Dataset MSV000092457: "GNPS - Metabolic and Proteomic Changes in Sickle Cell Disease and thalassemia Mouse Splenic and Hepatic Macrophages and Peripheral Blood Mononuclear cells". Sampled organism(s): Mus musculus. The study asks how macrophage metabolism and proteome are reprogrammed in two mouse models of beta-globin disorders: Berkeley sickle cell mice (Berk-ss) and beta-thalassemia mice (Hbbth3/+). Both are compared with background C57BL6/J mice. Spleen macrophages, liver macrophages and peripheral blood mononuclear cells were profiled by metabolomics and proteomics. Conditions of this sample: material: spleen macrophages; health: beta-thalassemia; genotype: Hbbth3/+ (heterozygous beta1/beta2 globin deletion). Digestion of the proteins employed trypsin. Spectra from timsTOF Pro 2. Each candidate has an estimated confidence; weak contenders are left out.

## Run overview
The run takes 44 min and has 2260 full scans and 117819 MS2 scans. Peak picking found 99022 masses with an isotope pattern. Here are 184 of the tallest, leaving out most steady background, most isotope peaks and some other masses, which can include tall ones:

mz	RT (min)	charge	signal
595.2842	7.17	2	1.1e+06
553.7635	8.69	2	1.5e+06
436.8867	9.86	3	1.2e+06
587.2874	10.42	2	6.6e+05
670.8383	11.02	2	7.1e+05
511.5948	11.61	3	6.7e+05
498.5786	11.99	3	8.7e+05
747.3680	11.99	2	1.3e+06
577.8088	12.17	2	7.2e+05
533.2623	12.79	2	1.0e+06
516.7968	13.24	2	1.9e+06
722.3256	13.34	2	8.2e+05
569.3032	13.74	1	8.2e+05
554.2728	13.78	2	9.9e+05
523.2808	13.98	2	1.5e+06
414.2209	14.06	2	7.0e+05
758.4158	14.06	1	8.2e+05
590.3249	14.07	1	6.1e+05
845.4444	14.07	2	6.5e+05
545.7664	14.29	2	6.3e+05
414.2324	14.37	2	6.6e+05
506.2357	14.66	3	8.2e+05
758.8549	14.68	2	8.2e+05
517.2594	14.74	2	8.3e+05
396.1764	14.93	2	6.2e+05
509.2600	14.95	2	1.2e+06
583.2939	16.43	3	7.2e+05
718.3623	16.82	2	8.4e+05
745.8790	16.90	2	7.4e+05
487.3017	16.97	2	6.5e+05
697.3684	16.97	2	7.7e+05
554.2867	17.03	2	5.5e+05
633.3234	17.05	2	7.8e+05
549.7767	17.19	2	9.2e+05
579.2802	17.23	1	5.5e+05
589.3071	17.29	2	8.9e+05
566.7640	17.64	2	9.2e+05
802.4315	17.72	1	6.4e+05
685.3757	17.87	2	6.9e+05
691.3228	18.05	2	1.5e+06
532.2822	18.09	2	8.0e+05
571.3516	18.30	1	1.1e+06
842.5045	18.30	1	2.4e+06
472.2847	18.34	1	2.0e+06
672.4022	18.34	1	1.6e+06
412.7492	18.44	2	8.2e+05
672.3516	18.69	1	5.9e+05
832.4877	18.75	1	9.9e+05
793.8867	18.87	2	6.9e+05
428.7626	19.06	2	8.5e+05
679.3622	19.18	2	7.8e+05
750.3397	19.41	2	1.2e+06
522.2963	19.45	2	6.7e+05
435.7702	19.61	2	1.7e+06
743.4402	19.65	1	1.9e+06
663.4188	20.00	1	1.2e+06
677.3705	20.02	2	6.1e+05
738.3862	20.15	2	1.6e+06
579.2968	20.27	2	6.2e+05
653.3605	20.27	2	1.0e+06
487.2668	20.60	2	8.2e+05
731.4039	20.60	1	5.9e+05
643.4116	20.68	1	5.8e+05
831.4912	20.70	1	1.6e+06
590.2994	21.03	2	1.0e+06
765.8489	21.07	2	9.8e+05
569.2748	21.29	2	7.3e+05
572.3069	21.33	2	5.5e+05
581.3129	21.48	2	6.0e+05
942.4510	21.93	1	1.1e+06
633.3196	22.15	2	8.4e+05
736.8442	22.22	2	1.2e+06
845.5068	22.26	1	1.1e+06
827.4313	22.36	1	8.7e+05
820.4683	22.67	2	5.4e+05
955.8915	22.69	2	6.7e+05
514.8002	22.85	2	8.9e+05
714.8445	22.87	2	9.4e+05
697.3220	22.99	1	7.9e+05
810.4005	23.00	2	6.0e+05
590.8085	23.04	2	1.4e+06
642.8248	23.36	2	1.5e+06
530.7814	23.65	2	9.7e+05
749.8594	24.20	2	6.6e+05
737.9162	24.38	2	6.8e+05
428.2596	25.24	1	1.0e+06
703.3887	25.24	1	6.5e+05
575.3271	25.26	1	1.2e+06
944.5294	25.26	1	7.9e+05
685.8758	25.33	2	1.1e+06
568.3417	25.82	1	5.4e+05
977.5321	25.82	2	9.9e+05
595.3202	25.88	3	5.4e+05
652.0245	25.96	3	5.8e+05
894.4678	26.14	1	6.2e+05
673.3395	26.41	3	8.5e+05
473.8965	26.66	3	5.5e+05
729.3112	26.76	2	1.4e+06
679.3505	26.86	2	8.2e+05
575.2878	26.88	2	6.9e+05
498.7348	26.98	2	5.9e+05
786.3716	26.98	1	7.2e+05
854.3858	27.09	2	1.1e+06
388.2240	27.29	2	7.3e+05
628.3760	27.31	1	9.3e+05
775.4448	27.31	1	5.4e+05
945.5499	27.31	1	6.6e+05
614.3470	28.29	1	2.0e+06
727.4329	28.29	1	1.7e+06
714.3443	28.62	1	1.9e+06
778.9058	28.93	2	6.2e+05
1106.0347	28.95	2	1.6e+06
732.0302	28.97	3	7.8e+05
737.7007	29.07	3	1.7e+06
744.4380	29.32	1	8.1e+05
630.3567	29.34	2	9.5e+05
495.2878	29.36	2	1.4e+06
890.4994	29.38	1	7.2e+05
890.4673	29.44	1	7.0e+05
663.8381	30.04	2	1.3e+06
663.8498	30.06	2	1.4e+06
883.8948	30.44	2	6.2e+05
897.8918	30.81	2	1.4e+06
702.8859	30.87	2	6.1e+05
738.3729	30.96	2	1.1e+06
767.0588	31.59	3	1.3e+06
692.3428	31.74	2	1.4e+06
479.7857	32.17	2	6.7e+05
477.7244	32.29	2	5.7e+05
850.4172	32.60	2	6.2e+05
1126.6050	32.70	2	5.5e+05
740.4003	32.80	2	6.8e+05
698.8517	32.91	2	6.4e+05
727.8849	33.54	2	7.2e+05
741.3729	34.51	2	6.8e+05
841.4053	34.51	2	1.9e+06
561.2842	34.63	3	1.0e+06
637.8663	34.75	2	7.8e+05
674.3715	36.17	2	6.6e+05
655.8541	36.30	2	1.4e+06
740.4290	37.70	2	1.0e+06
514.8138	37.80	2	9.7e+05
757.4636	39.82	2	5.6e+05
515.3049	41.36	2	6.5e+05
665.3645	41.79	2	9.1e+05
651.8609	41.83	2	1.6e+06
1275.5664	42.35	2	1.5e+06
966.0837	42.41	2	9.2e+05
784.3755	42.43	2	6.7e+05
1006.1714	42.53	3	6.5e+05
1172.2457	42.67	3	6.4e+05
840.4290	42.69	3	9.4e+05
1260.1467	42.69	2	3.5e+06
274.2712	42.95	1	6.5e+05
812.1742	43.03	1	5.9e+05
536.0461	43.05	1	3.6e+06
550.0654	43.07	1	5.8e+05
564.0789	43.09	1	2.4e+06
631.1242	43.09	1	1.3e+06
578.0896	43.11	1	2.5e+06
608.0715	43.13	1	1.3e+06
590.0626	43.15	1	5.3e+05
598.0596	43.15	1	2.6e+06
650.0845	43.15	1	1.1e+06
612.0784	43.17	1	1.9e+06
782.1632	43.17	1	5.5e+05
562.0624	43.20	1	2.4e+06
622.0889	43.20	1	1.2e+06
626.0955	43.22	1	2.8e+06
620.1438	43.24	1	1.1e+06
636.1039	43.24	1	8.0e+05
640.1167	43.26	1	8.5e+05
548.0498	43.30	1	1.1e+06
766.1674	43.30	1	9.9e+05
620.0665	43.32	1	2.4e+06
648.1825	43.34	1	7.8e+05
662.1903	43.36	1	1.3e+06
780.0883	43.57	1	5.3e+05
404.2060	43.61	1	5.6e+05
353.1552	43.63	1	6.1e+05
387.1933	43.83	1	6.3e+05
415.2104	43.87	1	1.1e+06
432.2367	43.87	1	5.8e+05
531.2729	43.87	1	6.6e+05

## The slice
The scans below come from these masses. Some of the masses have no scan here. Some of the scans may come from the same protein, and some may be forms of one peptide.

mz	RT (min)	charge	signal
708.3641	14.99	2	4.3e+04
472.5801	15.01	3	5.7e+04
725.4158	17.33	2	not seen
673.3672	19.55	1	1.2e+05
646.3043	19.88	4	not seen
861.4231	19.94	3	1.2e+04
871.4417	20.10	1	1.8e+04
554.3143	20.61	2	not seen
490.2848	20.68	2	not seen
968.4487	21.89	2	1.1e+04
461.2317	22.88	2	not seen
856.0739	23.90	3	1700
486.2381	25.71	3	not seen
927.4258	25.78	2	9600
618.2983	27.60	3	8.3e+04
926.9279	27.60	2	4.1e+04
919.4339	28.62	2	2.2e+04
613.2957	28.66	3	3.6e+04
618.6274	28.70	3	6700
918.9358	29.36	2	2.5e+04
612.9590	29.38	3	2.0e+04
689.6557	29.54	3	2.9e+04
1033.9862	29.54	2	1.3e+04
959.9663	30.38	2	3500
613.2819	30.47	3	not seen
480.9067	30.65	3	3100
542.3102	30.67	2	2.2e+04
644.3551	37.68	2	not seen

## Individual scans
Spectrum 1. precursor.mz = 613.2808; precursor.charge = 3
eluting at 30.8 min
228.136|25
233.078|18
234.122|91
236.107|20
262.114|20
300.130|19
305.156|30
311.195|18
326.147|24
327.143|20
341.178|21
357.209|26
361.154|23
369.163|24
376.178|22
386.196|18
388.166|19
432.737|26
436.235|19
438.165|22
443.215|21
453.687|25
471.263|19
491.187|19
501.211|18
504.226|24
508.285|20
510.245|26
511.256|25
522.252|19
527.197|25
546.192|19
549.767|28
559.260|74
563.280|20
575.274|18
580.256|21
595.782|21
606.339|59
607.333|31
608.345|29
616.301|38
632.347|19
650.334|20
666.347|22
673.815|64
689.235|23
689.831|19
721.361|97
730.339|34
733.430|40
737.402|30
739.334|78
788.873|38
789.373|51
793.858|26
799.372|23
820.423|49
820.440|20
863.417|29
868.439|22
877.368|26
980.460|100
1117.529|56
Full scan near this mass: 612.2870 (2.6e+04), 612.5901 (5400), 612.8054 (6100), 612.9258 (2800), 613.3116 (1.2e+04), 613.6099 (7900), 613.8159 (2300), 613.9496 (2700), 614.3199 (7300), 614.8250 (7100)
Identified fragments:
- 436.235: y3
- 606.339: y5
- 721.361: y6
- 820.423: y7
- 980.460: y8
- 1117.529: y9
- 673.815: y12++
- 739.334: y13++
- 788.873: y14++
- 575.274: y15+++
- 262.114: b2
- 559.260: b10++
- 305.156: y2-NH3
- 730.339: y13-H2O++
- 501.211: b9-NH3++
- 234.122: a2
- 228.136: int. LN
- 361.154: int. MSAA
- 789.373: y14++ isotope
Sequence: NFVMSAAHC[Carbamidomethyl]VN[Deamidated]GLNFR (confident, 99%)
From: Neutrophil elastase (Elane, Q3UP87)

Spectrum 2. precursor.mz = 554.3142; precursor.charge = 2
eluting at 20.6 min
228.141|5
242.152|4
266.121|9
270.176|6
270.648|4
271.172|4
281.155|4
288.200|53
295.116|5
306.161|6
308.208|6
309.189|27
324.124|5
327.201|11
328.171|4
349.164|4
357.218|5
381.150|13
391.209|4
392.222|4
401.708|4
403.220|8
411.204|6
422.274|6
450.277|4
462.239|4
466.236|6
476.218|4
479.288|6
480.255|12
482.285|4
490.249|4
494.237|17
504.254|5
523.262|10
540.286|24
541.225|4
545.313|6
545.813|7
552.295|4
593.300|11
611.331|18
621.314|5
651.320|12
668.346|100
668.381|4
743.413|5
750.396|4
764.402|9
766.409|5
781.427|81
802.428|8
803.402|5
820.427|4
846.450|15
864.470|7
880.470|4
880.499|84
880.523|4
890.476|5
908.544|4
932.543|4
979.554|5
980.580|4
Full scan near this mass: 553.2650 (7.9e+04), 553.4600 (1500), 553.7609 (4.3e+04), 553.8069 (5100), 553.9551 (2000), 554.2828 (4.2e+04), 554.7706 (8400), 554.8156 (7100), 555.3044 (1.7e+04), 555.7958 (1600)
Identified fragments:
- 288.200: y2
- 403.220: y3
- 540.286: y4
- 611.331: y5
- 306.161: y5++
- 668.346: y6
- 781.427: y7
- 880.499: y8
- 979.554: y9
- 327.201: b3
- 820.427: b8
- 271.172: y2-NH3
- 523.262: y4-NH3
- 651.320: y6-NH3
- 764.402: y7-NH3
- 309.189: b3-H2O
- 422.274: b4-H2O
- 479.288: b5-H2O
- 802.428: b8-H2O
- 803.402: b8-NH3
- 401.708: b8-H2O++
- 545.313: precursor-H2O++
- 545.813: precursor-NH3++
- 266.121: int. GAH
- 381.150: int. GAHD
Sequence: QVVLGAHDLR (confident, 99%)
From: Neutrophil elastase (Elane, Q3UP87)

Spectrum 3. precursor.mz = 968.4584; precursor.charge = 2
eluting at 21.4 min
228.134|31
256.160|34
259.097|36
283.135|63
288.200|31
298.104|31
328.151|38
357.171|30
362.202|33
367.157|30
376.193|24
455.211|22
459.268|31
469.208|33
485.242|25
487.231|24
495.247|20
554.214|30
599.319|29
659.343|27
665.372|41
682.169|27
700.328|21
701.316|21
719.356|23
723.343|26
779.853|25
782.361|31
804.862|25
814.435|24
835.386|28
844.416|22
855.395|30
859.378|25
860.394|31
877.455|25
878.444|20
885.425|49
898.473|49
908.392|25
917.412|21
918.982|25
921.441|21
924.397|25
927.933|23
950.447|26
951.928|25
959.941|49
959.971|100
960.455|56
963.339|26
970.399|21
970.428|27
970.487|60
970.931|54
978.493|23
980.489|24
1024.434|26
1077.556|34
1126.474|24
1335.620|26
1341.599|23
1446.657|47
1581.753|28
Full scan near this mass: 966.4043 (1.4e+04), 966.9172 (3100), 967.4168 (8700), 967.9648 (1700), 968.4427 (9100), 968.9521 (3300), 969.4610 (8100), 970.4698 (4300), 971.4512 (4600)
Identified fragments: no ion series assigned
Sequence: no confident match

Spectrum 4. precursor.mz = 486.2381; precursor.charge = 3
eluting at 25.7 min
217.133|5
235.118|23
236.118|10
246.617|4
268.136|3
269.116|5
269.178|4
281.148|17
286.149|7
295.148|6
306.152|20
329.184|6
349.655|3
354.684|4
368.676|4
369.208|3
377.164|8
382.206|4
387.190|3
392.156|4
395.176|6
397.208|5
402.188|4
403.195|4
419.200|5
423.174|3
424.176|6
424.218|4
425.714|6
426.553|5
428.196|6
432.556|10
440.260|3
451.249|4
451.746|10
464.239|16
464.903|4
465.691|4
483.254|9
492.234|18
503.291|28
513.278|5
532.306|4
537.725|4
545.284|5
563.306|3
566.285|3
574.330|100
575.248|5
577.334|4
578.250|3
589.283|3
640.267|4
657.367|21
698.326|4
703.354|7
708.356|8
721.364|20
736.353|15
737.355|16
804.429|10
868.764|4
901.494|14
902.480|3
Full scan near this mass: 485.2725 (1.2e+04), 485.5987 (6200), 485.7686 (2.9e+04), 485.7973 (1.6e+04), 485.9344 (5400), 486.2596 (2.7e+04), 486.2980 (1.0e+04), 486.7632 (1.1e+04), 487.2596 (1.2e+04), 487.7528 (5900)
Identified fragments:
- 503.291: y4
- 574.330: y5
- 721.364: y6
- 483.254: y8++
- 235.118: b2
- 306.152: b3
- 492.234: b4
- 246.617: b4++
- 589.283: b5
- 295.148: b5++
- 736.353: b6
- 368.676: b6++
- 286.149: y2-NH3
- 657.367: y6-CH4SO
- 703.354: y6-H2O
- 804.429: y7-CH4SO
- 425.714: y7-H2O++
- 451.249: y8-CH4SO++
- 464.239: a4
- 708.356: a6
- 329.184: int. SLQ
Sequence: PHAWPFM[Oxidation]ASLQR (confident, 99%)
From: Neutrophil elastase (Elane, Q3UP87)

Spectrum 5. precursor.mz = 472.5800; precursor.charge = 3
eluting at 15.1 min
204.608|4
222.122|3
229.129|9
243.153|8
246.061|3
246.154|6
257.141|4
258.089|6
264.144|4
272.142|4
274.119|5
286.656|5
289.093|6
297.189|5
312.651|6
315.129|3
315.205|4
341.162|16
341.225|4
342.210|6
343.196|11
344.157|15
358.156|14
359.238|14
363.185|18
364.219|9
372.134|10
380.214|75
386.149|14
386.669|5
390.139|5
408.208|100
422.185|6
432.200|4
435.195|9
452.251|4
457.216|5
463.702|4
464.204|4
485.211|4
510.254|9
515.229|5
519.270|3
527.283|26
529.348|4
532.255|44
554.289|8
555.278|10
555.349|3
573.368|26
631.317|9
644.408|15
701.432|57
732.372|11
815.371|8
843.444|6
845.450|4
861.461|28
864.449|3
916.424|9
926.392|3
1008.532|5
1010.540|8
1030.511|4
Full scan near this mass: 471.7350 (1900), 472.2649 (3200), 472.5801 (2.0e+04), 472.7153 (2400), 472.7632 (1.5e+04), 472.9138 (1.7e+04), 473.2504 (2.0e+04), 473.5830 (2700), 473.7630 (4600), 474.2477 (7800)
Identified fragments:
- 246.154: y2
- 359.238: y3
- 573.368: y5
- 644.408: y6
- 701.432: y7
- 861.461: y8
- 1008.532: y9
- 408.208: b4
- 204.608: b4++
- 555.278: b5
- 358.156: b6++
- 386.669: b7++
- 422.185: b8++
- 229.129: y2-NH3
- 341.225: y3-H2O
- 342.210: y3-NH3
- 843.444: y8-H2O
- 926.392: b9-H2O
- 463.702: b9-H2O++
- 464.204: b9-NH3++
- 243.153: a3
- 380.214: a4
- 527.283: a5
- 289.093: int. C[Carbamidomethyl]GA
- 343.196: int. GATL
- 390.139: int. C[Carbamidomethyl]GAT
Sequence: RGGHFC[Carbamidomethyl]GATLIAR (confident, 99%)
From: Neutrophil elastase (Elane, Q3UP87)

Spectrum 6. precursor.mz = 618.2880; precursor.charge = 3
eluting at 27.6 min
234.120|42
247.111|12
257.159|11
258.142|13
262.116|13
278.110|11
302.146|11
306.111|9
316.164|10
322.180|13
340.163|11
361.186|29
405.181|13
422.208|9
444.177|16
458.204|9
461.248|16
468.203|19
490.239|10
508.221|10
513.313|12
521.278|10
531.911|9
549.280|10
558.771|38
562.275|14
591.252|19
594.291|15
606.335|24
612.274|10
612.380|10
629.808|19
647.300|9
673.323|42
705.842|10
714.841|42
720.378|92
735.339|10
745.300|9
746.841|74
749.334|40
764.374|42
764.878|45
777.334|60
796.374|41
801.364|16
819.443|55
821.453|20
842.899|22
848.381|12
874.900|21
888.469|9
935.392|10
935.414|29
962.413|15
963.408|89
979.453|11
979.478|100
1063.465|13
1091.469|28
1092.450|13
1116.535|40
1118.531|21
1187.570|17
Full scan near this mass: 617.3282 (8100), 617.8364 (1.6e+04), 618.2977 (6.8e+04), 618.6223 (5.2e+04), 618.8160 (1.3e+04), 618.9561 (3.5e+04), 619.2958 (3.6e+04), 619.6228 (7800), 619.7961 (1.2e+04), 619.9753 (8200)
Against scan 1, this peptide measures about 15.02 Da heavier. Shared peaks include scan 1's b2 and y5. Shifted by that mass, divided by the ion's charge: scan 1's y13++ to 746.841, y14++ to 796.374.
Identified fragments:
- 606.335: y5
- 720.378: y6
- 819.443: y7
- 979.478: y8
- 490.239: y8++
- 1116.535: y9
- 558.771: y9++
- 1187.570: y10
- 594.291: y10++
- 629.808: y11++
- 673.323: y12++
- 746.841: y13++
- 796.374: y14++
- 262.116: b2
- 361.186: b3
- 508.221: b4
- 714.841: y13-CH4SO++
- 764.374: y14-CH4SO++
- 234.120: a2
- 247.111: int. VM[Oxidation]
- 306.111: int. M[Oxidation]SA
- 405.181: int. VM[Oxidation]SA
- 468.203: int. AHC[Carbamidomethyl]V
- 764.878: y14-CH4SO++ isotope
Sequence: NFVM[Oxidation]SAAHC[Carbamidomethyl]VNGLNFR (confident, 99%)
From: Neutrophil elastase (Elane, Q3UP87)
Further peaks fit a co-eluting peptide: DGDRFWWQK/2 at m/z 619.29, with y3 461.248, b5 591.252, b6 777.334, b7 963.408, b8 1091.469

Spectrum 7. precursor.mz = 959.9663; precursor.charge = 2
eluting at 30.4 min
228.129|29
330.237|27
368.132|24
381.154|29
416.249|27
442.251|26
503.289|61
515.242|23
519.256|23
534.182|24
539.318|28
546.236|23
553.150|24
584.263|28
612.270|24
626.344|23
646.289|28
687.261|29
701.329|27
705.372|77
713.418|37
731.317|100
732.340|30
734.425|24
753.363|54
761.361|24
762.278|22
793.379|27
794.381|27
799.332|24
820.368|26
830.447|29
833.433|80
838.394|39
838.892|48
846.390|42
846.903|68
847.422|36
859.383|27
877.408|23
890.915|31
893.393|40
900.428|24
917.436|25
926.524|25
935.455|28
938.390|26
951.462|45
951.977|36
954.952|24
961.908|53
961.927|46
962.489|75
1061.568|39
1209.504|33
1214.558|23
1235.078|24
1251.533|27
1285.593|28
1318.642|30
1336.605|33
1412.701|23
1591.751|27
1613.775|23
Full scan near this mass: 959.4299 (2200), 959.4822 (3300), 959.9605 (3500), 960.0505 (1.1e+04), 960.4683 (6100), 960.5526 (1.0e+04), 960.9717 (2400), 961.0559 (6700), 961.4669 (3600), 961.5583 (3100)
Identified fragments:
- 503.289: y4
- 705.372: y6
- 833.433: y7
- 846.390: y15++
- 731.317: b7
- 859.383: b8
- 1214.558: b11
- 1285.593: b12
- 584.263: b6-H2O
- 951.462: precursor-NH3++
Sequence: NITGTDEQVQQAMQSLR (probable, 90%)
From: Pseudouridylate synthase 7 homolog (Pus7, Q91VU7)

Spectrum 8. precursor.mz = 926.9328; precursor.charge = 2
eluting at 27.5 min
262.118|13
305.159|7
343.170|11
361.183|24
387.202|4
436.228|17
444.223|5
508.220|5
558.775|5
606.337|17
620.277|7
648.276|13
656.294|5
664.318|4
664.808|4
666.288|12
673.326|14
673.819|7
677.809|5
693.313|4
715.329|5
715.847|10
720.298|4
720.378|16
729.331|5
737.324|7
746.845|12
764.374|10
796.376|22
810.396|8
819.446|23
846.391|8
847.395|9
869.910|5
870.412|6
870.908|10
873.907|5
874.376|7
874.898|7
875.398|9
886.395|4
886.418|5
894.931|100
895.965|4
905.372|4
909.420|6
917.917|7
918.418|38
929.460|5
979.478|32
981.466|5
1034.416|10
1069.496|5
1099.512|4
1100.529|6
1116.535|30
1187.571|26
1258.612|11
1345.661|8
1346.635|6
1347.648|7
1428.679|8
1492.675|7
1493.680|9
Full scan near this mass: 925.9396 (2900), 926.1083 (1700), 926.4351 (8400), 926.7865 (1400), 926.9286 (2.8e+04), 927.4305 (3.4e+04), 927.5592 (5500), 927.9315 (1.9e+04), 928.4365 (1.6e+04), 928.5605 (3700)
Same neutral mass as scan 6, at another charge and at about the same time. Shared peaks include that scan's y7, y8, y9, y9++, y10, y12++, y13++ and y14++.
Identified fragments:
- 436.228: y3
- 606.337: y5
- 720.378: y6
- 819.446: y7
- 979.478: y8
- 1116.535: y9
- 558.775: y9++
- 1187.571: y10
- 1258.612: y11
- 673.326: y12++
- 1492.675: y13
- 746.845: y13++
- 796.376: y14++
- 869.910: y15++
- 262.118: b2
- 361.183: b3
- 508.220: b4
- 666.288: b6
- 737.324: b7
- 874.376: b8
- 1034.416: b9
- 305.159: y2-NH3
- 1099.512: y9-NH3
- 664.318: y12-H2O++
- 664.808: y12-NH3++
- 1428.679: y13-CH4SO
- 764.374: y14-CH4SO++
- 444.223: b4-CH4SO
- 648.276: b6-H2O
- 720.298: b7-NH3
- 846.391: a8
- 894.931: precursor-CH4SO++
- 917.917: precursor-H2O++
- 918.418: precursor-NH3++
- 870.412: y15++ isotope
- 870.908: y15++ 2nd isotope
- 1493.680: y13 isotope
Sequence: NFVM[Oxidation]SAAHC[Carbamidomethyl]VNGLNFR (confident, 99%)
From: Neutrophil elastase (Elane, Q3UP87)

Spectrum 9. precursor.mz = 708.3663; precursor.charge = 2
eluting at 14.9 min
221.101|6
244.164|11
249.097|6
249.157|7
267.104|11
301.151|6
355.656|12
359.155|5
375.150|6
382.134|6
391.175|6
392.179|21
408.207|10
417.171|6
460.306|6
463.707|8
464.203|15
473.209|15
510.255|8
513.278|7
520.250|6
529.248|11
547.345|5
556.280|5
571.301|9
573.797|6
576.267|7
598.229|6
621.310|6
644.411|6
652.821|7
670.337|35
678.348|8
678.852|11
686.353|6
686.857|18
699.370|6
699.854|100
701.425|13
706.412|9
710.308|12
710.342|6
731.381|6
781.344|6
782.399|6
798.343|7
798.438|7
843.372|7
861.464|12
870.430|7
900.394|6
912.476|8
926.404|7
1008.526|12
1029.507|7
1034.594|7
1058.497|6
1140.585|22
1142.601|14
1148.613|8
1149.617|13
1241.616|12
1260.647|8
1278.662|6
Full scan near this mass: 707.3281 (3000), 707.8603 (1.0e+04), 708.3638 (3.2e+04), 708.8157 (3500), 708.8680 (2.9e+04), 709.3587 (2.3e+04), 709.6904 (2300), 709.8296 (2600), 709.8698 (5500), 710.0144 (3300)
The same neutral mass as scan 5, in a different charge state and at about the same time. The peaks in common include scan 5's b4, y6, y7, y8 and y9.
Identified fragments:
- 644.411: y6
- 701.425: y7
- 861.464: y8
- 1008.526: y9
- 408.207: b4
- 843.372: b8
- 529.248: b10++
- 1241.616: b12
- 621.310: b12++
- 926.404: b9-H2O
- 463.707: b9-H2O++
- 464.203: b9-NH3++
- 520.250: b10-H2O++
- 699.370: precursor-H2O++
- 699.854: precursor-NH3++
Sequence: RGGHFC[Carbamidomethyl]GATLIAR (confident, 99%)
From: Neutrophil elastase (Elane, Q3UP87)
Further peaks fit a co-eluting peptide: HEDTNLASSTIVK/2 at m/z 707.86, with b3 382.134, y5 547.345, b6 710.308, b7 781.344, y11 1148.613

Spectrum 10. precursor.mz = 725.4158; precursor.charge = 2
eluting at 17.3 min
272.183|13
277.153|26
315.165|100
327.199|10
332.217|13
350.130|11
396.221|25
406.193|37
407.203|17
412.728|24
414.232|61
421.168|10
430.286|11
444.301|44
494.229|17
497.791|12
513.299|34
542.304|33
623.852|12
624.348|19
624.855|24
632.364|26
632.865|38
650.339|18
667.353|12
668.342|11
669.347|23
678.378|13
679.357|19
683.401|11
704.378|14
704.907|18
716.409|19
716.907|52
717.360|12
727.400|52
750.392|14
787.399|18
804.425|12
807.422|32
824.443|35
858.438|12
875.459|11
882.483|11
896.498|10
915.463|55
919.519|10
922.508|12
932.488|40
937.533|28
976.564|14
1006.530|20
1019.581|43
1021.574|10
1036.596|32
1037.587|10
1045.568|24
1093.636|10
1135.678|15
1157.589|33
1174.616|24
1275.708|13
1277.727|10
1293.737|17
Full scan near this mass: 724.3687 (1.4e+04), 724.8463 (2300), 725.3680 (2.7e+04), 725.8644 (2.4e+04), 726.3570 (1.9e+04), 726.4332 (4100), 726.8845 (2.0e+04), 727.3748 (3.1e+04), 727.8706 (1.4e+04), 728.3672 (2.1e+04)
Identified fragments:
- 444.301: y3
- 824.443: y7
- 412.728: y7++
- 937.533: y8
- 1036.596: y9
- 1135.678: y10
- 632.364: y11++
- 315.165: b3
- 414.232: b4
- 513.299: b5
- 683.401: b7
- 1006.530: b10
- 1275.708: b12
- 542.304: y4-NH3
- 678.378: y5-H2O
- 679.357: y5-NH3
- 750.392: y6-NH3
- 807.422: y7-NH3
- 919.519: y8-H2O
- 1019.581: y9-NH3
- 623.852: y11-NH3++
- 396.221: b4-H2O
- 716.409: precursor-H2O++
- 716.907: precursor-NH3++
- 327.199: int. VQV
- 632.865: y11++ isotope
Sequence: SVQVVLGAHDLRR (confident, 99%)
From: Neutrophil elastase (Elane, Q3UP87)
Further peaks fit a co-eluting peptide: LYEIGAGTSEVRR/2 at m/z 725.89, with b2 277.153, b3 406.193, y3 430.286, y7 804.425, y8 875.459, y9 932.488, y10 1045.568, y11 1174.616

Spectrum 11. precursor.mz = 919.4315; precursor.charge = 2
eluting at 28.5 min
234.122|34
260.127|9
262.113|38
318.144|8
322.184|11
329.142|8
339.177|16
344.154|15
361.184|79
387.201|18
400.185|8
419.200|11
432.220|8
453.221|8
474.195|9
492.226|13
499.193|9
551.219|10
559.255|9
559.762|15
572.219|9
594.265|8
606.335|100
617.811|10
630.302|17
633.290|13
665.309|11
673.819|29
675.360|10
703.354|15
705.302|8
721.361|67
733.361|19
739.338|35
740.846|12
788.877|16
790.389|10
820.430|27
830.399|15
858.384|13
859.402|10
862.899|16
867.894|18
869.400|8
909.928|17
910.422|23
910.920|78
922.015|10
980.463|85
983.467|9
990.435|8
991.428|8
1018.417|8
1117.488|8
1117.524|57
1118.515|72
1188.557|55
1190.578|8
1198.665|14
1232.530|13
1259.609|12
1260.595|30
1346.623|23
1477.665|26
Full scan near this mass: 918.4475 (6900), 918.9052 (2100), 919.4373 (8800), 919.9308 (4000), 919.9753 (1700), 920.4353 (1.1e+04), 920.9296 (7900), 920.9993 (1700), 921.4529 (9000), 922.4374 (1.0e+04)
The same neutral mass as scan 1, in a different charge state, but 2 min earlier. The peaks in common include that scan's y5, y6, y7, y8, y9, y12++, y13++ and y14++.
Identified fragments:
- 322.184: y2
- 606.335: y5
- 721.361: y6
- 820.430: y7
- 980.463: y8
- 1117.524: y9
- 1188.557: y10
- 1259.609: y11
- 630.302: y11++
- 1346.623: y12
- 673.819: y12++
- 1477.665: y13
- 739.338: y13++
- 788.877: y14++
- 361.184: b3
- 492.226: b4
- 858.384: b8
- 1018.417: b9
- 1117.488: b10
- 559.255: b10++
- 1232.530: b11
- 419.200: y3-NH3
- 665.309: y12-NH3++
- 234.122: a2
- 830.399: a8
- 910.422: precursor-H2O++
- 910.920: precursor-NH3++
- 400.185: int. N[Deamidated]GLN
Sequence: NFVMSAAHC[Carbamidomethyl]VN[Deamidated]GLNFR (confident, 99%)
From: Neutrophil elastase (Elane, Q3UP87)

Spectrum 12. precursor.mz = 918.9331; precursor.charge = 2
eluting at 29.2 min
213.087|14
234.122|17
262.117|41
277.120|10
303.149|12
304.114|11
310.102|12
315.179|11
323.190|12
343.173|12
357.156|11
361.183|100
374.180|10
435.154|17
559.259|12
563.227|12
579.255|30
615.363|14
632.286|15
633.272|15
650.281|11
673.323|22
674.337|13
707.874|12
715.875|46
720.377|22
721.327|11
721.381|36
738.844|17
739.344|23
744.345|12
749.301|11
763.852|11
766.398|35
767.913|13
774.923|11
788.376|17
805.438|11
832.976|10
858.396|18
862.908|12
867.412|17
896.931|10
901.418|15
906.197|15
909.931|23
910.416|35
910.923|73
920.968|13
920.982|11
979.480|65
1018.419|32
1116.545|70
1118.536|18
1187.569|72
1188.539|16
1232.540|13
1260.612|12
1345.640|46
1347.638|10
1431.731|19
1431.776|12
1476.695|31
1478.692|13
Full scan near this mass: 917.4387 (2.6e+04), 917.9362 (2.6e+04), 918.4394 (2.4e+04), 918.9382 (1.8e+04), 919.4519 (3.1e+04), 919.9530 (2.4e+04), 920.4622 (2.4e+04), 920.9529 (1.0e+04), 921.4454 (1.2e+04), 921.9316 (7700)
Relative to scan 1, this peptide measures about 0.97 Da lighter. The peaks in common include that scan's b2 and b10++. Moved by the same mass, divided by the ion's charge: that scan's y6 to 720.377, y8 to 979.480, y9 to 1116.545, y12++ to 673.323, y13++ to 738.844.
Identified fragments:
- 720.377: y6
- 979.480: y8
- 1116.545: y9
- 1187.569: y10
- 1345.640: y12
- 673.323: y12++
- 1476.695: y13
- 738.844: y13++
- 788.376: y14++
- 262.117: b2
- 361.183: b3
- 579.255: b5
- 721.327: b7
- 858.396: b8
- 1018.419: b9
- 559.259: b10++
- 343.173: b3-H2O
- 632.286: b6-H2O
- 633.272: b6-NH3
- 234.122: a2
- 909.931: precursor-H2O++
- 910.416: precursor-NH3++
- 739.344: y13++ isotope
- 910.923: precursor-NH3++ isotope
Sequence: NFVMSAAHC[Carbamidomethyl]VNGLNFR (confident, 99%)
From: Neutrophil elastase (Elane, Q3UP87)

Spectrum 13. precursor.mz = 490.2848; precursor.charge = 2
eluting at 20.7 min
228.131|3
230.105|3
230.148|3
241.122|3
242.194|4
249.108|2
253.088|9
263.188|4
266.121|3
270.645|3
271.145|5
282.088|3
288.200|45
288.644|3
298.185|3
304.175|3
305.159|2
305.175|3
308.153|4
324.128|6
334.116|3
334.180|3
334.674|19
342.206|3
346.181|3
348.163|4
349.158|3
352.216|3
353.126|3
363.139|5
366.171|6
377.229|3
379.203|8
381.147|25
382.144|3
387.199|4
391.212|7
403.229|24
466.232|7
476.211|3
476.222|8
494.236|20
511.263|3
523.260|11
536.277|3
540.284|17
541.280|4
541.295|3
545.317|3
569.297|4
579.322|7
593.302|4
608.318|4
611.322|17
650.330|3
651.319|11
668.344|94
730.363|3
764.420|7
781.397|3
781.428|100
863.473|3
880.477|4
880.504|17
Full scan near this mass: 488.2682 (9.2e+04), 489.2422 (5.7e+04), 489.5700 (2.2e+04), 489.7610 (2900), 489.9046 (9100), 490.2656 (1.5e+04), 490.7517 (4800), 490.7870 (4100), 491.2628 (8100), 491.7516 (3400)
Relative to scan 2, the neutral mass is about 128.06 Da lighter. Recurring here: that scan's y2, y3, y4, y5, y6, y7 and y8.
Identified fragments:
- 288.200: y2
- 403.229: y3
- 540.284: y4
- 270.645: y4++
- 611.322: y5
- 668.344: y6
- 334.674: y6++
- 781.428: y7
- 391.212: y7++
- 880.504: y8
- 523.260: y4-NH3
- 593.302: y5-H2O
- 650.330: y6-H2O
- 651.319: y6-NH3
- 863.473: y8-NH3
- 266.121: int. GAH
- 324.128: int. AHD
- 379.203: int. LGAH
- 381.147: int. GAHD
Sequence: VVLGAHDLR (confident, 99%)
From: Neutrophil elastase (Elane, Q3UP87)

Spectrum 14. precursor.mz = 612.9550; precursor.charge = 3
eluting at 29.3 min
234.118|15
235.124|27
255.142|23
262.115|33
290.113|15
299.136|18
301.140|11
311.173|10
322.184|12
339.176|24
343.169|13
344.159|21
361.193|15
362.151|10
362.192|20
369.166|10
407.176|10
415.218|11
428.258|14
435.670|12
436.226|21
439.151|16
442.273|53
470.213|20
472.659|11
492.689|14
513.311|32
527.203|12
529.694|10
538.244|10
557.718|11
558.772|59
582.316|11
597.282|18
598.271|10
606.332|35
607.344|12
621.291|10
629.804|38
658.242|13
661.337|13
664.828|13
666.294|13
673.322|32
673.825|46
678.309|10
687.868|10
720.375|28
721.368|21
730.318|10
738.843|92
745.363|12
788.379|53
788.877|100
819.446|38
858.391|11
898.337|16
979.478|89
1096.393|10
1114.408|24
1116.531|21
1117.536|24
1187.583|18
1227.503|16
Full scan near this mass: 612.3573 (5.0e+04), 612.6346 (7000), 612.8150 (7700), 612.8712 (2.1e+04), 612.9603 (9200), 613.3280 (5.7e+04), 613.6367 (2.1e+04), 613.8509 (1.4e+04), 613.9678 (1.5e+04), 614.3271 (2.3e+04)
The same neutral mass as scan 12, at another charge and at about the same time. Shared peaks include scan 12's b8, y6, y8, y9, y10, y12++, y13++ and y14++.
Identified fragments:
- 322.184: y2
- 436.226: y3
- 606.332: y5
- 720.375: y6
- 819.446: y7
- 979.478: y8
- 1116.531: y9
- 558.772: y9++
- 1187.583: y10
- 629.804: y11++
- 673.322: y12++
- 738.843: y13++
- 788.379: y14++
- 262.115: b2
- 361.193: b3
- 858.391: b8
- 621.291: y11-NH3++
- 730.318: y13-NH3++
- 344.159: b3-NH3
- 290.113: int. MSA
- 673.825: y12++ isotope
- 788.877: y14++ isotope
- 1117.536: y9 isotope
Sequence: NFVMSAAHC[Carbamidomethyl]VNGLNFR (confident, 99%)
From: Neutrophil elastase (Elane, Q3UP87)

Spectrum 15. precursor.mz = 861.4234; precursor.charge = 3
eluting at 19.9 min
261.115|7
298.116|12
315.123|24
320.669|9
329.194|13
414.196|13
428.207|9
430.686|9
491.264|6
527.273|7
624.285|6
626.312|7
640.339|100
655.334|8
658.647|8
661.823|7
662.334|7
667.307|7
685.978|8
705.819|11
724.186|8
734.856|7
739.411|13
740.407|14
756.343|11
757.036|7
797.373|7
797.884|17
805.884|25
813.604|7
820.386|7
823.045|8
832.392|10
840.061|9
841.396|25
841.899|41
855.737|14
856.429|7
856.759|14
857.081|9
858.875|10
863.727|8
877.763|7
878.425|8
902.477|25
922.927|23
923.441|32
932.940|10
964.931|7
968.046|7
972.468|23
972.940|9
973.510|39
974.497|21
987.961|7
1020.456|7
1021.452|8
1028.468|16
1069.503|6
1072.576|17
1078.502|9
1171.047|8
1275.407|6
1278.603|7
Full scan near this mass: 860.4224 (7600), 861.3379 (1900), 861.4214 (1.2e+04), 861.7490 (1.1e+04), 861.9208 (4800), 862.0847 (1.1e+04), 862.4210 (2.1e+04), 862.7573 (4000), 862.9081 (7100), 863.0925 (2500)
Identified fragments:
- 626.312: y11++
- 661.823: y12++
- 797.884: y15++
- 1028.468: y19++
- 315.123: b3
- 428.207: b4
- 527.273: b5
- 655.334: b6
- 1069.503: y20-NH3++
- 840.061: precursor-CH4SO+++
- 855.737: precursor-NH3+++
Sequence: ENALVQM[Oxidation]ADGSQAQLAM[Oxidation]SHLNGHK (probable, 90%)
From: Polypyrimidine tract-binding protein 1 (Ptbp1, P17225)

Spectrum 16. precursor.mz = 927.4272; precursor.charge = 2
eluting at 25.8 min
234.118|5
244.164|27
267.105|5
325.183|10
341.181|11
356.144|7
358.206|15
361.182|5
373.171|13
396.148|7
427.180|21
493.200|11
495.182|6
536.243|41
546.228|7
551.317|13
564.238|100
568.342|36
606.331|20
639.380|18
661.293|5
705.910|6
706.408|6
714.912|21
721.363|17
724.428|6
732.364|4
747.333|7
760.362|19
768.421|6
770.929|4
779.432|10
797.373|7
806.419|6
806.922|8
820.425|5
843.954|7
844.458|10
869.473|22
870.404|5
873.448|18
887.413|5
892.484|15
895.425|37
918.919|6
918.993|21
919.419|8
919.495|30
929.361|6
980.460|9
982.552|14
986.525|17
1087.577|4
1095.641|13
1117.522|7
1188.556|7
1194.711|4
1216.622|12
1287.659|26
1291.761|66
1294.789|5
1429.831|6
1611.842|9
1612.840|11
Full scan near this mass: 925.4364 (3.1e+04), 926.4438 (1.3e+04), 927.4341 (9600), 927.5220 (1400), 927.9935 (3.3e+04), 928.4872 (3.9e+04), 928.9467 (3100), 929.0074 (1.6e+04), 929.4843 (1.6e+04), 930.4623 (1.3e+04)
Compared with scan 8, this peptide measures about 0.99 Da heavier. The peaks in common include scan 8's b3 and y5. Moved by the same mass: that scan's y6 to 721.363, y7 to 820.425, y8 to 980.460, y9 to 1117.522, y10 to 1188.556.
Identified fragments:
- 606.331: y5
- 721.363: y6
- 820.425: y7
- 980.460: y8
- 1117.522: y9
- 1188.556: y10
- 747.333: y13++
- 870.404: y15++
- 361.182: b3
- 895.425: precursor-CH4SO++
- 918.919: precursor-NH3++
- 919.419: precursor-NH3++ isotope
Sequence: NFVM[Oxidation]SAAHC[Carbamidomethyl]VN[Deamidated]GLNFR (probable, 90%)
From: Neutrophil elastase (Elane, Q3UP87)

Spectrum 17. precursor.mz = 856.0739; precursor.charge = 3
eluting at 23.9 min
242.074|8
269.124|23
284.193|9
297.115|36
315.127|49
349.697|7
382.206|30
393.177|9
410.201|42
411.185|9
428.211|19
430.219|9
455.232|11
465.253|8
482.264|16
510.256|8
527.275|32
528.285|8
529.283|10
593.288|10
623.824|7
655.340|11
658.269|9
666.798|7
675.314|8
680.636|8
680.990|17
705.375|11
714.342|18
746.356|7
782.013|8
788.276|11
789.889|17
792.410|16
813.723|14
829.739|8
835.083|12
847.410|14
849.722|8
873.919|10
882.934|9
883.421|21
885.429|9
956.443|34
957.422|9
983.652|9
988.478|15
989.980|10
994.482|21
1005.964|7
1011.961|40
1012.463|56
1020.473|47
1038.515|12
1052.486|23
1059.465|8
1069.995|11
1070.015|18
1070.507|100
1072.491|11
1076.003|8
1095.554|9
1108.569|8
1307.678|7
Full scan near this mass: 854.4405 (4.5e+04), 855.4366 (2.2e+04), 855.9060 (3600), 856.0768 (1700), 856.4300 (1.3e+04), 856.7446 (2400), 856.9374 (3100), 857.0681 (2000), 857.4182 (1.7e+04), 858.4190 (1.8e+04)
Compared with scan 15, this peptide measures about 16.05 Da lighter. The peaks in common include scan 15's b3, b4, b5 and b6.
Identified fragments:
- 455.232: y4
- 705.375: y6
- 792.410: y7
- 994.482: y9
- 789.889: y15++
- 847.410: y16++
- 882.934: y17++
- 956.443: y18++
- 1020.473: y19++
- 1070.015: y20++
- 315.127: b3
- 428.211: b4
- 527.275: b5
- 655.340: b6
- 873.919: y17-H2O++
- 1011.961: y19-NH3++
- 297.115: b3-H2O
- 410.201: b4-H2O
- 411.185: b4-NH3
- 510.256: b5-NH3
- 1012.463: y19-NH3++ isotope
Sequence: ENALVQM[Oxidation]ADGSQAQLAMSHLNGHK (probable, 90%)
From: Polypyrimidine tract-binding protein 1 (Ptbp1, P17225)

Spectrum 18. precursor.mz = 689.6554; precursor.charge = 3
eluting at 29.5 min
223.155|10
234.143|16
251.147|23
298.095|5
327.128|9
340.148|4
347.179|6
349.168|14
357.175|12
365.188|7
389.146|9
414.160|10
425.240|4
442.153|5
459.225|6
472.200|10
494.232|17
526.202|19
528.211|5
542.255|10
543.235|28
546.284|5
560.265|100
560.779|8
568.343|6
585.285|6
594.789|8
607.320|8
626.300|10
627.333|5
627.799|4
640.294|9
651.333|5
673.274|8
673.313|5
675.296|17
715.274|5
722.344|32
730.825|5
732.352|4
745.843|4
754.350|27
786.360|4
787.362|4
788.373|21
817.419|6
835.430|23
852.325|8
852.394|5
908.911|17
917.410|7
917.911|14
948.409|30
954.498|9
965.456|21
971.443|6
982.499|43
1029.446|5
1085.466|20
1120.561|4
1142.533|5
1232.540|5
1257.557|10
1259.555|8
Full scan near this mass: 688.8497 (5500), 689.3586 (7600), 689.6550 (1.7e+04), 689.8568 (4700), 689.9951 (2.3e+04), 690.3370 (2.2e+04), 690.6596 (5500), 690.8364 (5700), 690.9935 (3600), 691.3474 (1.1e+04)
Identified fragments:
- 234.143: y2
- 349.168: y3
- 560.265: y5
- 675.296: y6
- 788.373: y7
- 948.409: y8
- 1085.466: y9
- 543.235: y9++
- 1232.540: y10
- 673.313: y11++
- 730.825: y12++
- 787.362: y13++
- 908.911: y15++
- 965.456: y16++
- 251.147: b2
- 365.188: b3
- 494.232: b4
- 607.320: b5
- 722.344: b6
- 835.430: b7
- 982.499: b8
- 640.294: b10++
- 754.350: b12++
- 917.410: b15++
- 542.255: y5-H2O
- 347.179: b3-H2O
- 817.419: b7-H2O
- 745.843: b12-NH3++
- 223.155: a2
- 954.498: a8
- 298.095: int. HC[Carbamidomethyl]
- 327.128: int. DPN
- 357.175: int. LNE
- 389.146: int. C[Carbamidomethyl]ID
- 414.160: int. PNDS
- 442.153: int. DPND
- 472.200: int. NEID
- 526.202: int. HC[Carbamidomethyl]ID
- 917.911: b15++ isotope
Sequence: HLNEIDLFHC[Carbamidomethyl]IDPNDSK (confident, 99%)
From: Prostaglandin E synthase 3 (Ptges3, Q9R0Q7)

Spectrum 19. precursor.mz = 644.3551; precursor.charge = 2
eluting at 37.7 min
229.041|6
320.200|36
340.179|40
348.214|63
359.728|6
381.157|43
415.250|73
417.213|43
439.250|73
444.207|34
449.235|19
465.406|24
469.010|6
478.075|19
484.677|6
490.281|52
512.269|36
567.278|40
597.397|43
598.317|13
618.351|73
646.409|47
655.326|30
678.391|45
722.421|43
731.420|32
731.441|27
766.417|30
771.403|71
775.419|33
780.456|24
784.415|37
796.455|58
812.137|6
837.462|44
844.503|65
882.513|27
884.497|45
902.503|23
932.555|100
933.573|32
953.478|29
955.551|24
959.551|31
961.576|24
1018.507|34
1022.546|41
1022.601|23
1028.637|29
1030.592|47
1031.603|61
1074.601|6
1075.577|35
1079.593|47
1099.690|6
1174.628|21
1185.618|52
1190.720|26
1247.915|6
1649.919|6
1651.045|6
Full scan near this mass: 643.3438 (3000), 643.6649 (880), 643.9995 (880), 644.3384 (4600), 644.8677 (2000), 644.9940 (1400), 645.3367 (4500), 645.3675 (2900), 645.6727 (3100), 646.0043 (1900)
Identified fragments:
- 490.281: y4
- 731.420: y6
- 844.503: y7
- 1174.628: y10
- 444.207: b4
Sequence: ITDNLLQLMAR (probable, 90%)
From: Vacuolar fusion protein MON1 homolog A (Mon1a, Q6PDG8)

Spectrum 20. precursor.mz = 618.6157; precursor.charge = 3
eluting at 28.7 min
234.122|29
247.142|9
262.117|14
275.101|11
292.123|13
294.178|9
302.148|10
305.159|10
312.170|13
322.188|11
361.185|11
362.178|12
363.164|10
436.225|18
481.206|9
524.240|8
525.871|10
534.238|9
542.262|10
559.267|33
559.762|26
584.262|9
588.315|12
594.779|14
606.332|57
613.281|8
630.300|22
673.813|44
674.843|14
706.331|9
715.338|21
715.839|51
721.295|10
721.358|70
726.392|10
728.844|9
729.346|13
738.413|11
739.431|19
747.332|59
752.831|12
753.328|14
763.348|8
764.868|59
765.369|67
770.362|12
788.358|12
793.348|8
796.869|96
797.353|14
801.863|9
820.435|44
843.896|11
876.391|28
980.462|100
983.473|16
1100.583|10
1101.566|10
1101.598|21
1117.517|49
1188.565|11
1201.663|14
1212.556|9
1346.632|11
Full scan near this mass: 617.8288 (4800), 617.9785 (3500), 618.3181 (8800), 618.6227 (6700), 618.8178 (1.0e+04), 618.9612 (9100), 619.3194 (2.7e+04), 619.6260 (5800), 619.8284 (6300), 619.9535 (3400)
The same neutral mass as scan 16, at another charge, but 3 min later. Recurring here: that scan's b3, y5, y6, y7, y8, y9, y10 and y13++.
Identified fragments:
- 322.188: y2
- 436.225: y3
- 606.332: y5
- 721.358: y6
- 820.435: y7
- 980.462: y8
- 1117.517: y9
- 559.267: y9++
- 1188.565: y10
- 594.779: y10++
- 630.300: y11++
- 1346.632: y12
- 673.813: y12++
- 747.332: y13++
- 796.869: y14++
- 262.117: b2
- 361.185: b3
- 305.159: y2-NH3
- 715.338: y13-CH4SO++
- 764.868: y14-CH4SO++
- 788.358: y14-NH3++
- 234.122: a2
- 247.142: int. FV
- 481.206: int. FVM[Oxidation]S
- 765.369: y14-CH4SO++ isotope
Sequence: NFVM[Oxidation]SAAHC[Carbamidomethyl]VN[Deamidated]GLNFR (confident, 99%)
From: Neutrophil elastase (Elane, Q3UP87)

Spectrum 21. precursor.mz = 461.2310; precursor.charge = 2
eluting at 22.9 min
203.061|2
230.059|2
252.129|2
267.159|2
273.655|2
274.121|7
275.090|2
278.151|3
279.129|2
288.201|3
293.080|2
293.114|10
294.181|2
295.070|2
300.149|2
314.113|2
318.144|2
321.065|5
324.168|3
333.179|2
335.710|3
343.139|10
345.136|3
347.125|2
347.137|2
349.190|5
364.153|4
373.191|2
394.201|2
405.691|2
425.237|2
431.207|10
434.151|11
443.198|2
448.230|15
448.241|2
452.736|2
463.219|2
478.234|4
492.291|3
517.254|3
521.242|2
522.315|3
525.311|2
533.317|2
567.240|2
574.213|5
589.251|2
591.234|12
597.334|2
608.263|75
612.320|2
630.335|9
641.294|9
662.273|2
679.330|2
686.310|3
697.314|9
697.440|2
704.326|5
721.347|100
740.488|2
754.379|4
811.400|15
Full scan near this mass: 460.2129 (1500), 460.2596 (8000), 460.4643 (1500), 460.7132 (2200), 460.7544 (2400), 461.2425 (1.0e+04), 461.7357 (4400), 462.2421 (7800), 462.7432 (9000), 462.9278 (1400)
Identified fragments:
- 288.201: y2
- 448.230: y3
- 608.263: y4
- 721.347: y5
- 431.207: y3-NH3
- 591.234: y4-NH3
- 704.326: y5-NH3
- 274.121: int. LC[Carbamidomethyl]
- 434.151: int. LC[Carbamidomethyl]C[Carbamidomethyl]
Sequence: SILC[Carbamidomethyl]C[Carbamidomethyl]LR (likely, 75%) / other (unlikely, 25%)
From: Prostaglandin E synthase 3 (Ptges3, Q9R0Q7), if the peptide is right

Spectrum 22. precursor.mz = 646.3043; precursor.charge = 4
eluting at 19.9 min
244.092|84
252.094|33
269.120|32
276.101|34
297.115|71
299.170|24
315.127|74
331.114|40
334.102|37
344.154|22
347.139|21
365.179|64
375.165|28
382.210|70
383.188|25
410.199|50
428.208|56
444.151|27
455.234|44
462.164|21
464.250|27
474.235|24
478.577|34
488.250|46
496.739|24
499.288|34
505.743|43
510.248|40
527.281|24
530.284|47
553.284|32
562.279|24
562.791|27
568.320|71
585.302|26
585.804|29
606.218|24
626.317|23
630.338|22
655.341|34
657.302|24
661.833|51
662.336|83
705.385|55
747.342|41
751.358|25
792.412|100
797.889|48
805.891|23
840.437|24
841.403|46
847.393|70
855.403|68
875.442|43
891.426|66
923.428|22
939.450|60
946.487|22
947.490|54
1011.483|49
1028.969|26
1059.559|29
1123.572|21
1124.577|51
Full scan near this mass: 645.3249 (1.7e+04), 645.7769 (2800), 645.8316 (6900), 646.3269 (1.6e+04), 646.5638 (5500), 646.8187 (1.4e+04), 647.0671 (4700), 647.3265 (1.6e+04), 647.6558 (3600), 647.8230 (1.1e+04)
Same neutral mass as scan 15, in a different charge state and at about the same time. Shared peaks include that scan's b3, b4, b5, b6, y11++, y12++ and y15++.
Identified fragments:
- 455.234: y4
- 568.320: y5
- 705.385: y6
- 792.412: y7
- 939.450: y8
- 505.743: y9++
- 1123.572: y10
- 562.279: y10++
- 626.317: y11++
- 661.833: y12++
- 797.889: y15++
- 855.403: y16++
- 244.092: b2
- 315.127: b3
- 428.208: b4
- 527.281: b5
- 655.341: b6
- 875.442: y8-CH4SO
- 946.487: y9-CH4SO
- 496.739: y9-H2O++
- 1059.559: y10-CH4SO
- 530.284: y10-CH4SO++
- 553.284: y10-H2O++
- 297.115: b3-H2O
- 410.199: b4-H2O
- 510.248: b5-NH3
- 499.288: a5
- 276.101: int. QM[Oxidation]
- 299.170: int. NAL
- 344.154: int. GSQA
- 347.139: int. QM[Oxidation]A
- 462.164: int. QM[Oxidation]AD
- 488.250: int. LVQM[Oxidation]
Sequence: ENALVQM[Oxidation]ADGSQAQLAM[Oxidation]SHLNGHK (confident, 99%)
From: Polypyrimidine tract-binding protein 1 (Ptbp1, P17225)

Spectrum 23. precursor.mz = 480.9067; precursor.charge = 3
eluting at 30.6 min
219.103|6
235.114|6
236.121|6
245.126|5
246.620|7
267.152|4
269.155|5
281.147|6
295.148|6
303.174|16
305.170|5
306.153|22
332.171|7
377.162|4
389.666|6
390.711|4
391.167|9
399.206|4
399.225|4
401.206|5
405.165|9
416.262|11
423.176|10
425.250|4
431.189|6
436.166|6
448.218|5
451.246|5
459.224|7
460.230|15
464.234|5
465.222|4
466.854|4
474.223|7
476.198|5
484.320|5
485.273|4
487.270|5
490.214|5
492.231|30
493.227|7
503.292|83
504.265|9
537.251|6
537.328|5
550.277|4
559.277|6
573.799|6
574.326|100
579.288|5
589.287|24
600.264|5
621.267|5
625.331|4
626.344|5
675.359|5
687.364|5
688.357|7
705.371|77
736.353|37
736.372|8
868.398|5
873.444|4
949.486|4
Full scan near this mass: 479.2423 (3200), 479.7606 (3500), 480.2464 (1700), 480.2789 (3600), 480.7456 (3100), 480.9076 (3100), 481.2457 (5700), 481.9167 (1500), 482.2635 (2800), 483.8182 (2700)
Compared with scan 4, this peptide measures about 15.99 Da lighter. The peaks in common include scan 4's b3, b4, b4++, b5, b5++, b6, y4 and y5. Moved by the same mass: that scan's y6 to 705.371.
Identified fragments:
- 303.174: y2
- 416.262: y3
- 503.292: y4
- 574.326: y5
- 705.371: y6
- 949.486: y8
- 235.114: b2
- 306.153: b3
- 492.231: b4
- 246.620: b4++
- 589.287: b5
- 295.148: b5++
- 736.353: b6
- 399.225: y3-NH3
- 485.273: y4-H2O
- 687.364: y6-H2O
- 559.277: y9-H2O++
- 474.223: b4-H2O
- 245.126: int. PF
Sequence: PHAWPFMASLQR (confident, 99%)
From: Neutrophil elastase (Elane, Q3UP87)

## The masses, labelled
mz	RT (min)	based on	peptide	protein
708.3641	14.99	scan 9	RGGHFC[Carbamidomethyl]GATLIAR	Elane
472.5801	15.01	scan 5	RGGHFC[Carbamidomethyl]GATLIAR	Elane
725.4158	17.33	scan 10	SVQVVLGAHDLRR	Elane
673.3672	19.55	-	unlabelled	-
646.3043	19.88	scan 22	ENALVQM[Oxidation]ADGSQAQLAM[Oxidation]SHLNGHK	Ptbp1
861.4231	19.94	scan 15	ENALVQM[Oxidation]ADGSQAQLAM[Oxidation]SHLNGHK	Ptbp1
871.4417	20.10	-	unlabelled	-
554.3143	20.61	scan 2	QVVLGAHDLR	Elane
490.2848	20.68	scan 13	VVLGAHDLR	Elane
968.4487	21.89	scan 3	unlabelled	-
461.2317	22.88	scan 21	SILC[Carbamidomethyl]C[Carbamidomethyl]LR (uncertain)	Ptges3, if the peptide is right
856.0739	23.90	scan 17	ENALVQM[Oxidation]ADGSQAQLAMSHLNGHK	Ptbp1
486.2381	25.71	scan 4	PHAWPFM[Oxidation]ASLQR	Elane
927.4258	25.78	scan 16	NFVM[Oxidation]SAAHC[Carbamidomethyl]VN[Deamidated]GLNFR	Elane
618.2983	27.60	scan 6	NFVM[Oxidation]SAAHC[Carbamidomethyl]VNGLNFR	Elane
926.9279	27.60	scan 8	NFVM[Oxidation]SAAHC[Carbamidomethyl]VNGLNFR	Elane
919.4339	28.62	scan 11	NFVMSAAHC[Carbamidomethyl]VN[Deamidated]GLNFR	Elane
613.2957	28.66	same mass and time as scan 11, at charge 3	NFVMSAAHC[Carbamidomethyl]VN[Deamidated]GLNFR	Elane
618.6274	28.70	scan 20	NFVM[Oxidation]SAAHC[Carbamidomethyl]VN[Deamidated]GLNFR	Elane
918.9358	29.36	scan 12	NFVMSAAHC[Carbamidomethyl]VNGLNFR	Elane
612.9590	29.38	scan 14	NFVMSAAHC[Carbamidomethyl]VNGLNFR	Elane
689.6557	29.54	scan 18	HLNEIDLFHC[Carbamidomethyl]IDPNDSK	Ptges3
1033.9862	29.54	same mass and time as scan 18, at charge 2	HLNEIDLFHC[Carbamidomethyl]IDPNDSK	Ptges3
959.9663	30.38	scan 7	NITGTDEQVQQAMQSLR	Pus7
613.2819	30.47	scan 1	NFVMSAAHC[Carbamidomethyl]VN[Deamidated]GLNFR	Elane
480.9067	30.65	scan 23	PHAWPFMASLQR	Elane
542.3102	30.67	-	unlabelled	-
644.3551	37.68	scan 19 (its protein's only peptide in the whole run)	ITDNLLQLMAR	Mon1a (rests on one peptide)

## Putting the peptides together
- Scans 1, 2, 4, 5, 6, 8, 9, 10, 11, 12, 13, 14, 16, 20 and 23: 6 peptides of Neutrophil elastase (Elane, Q3UP87). These scans cover residues 37-90 of its 265 residues.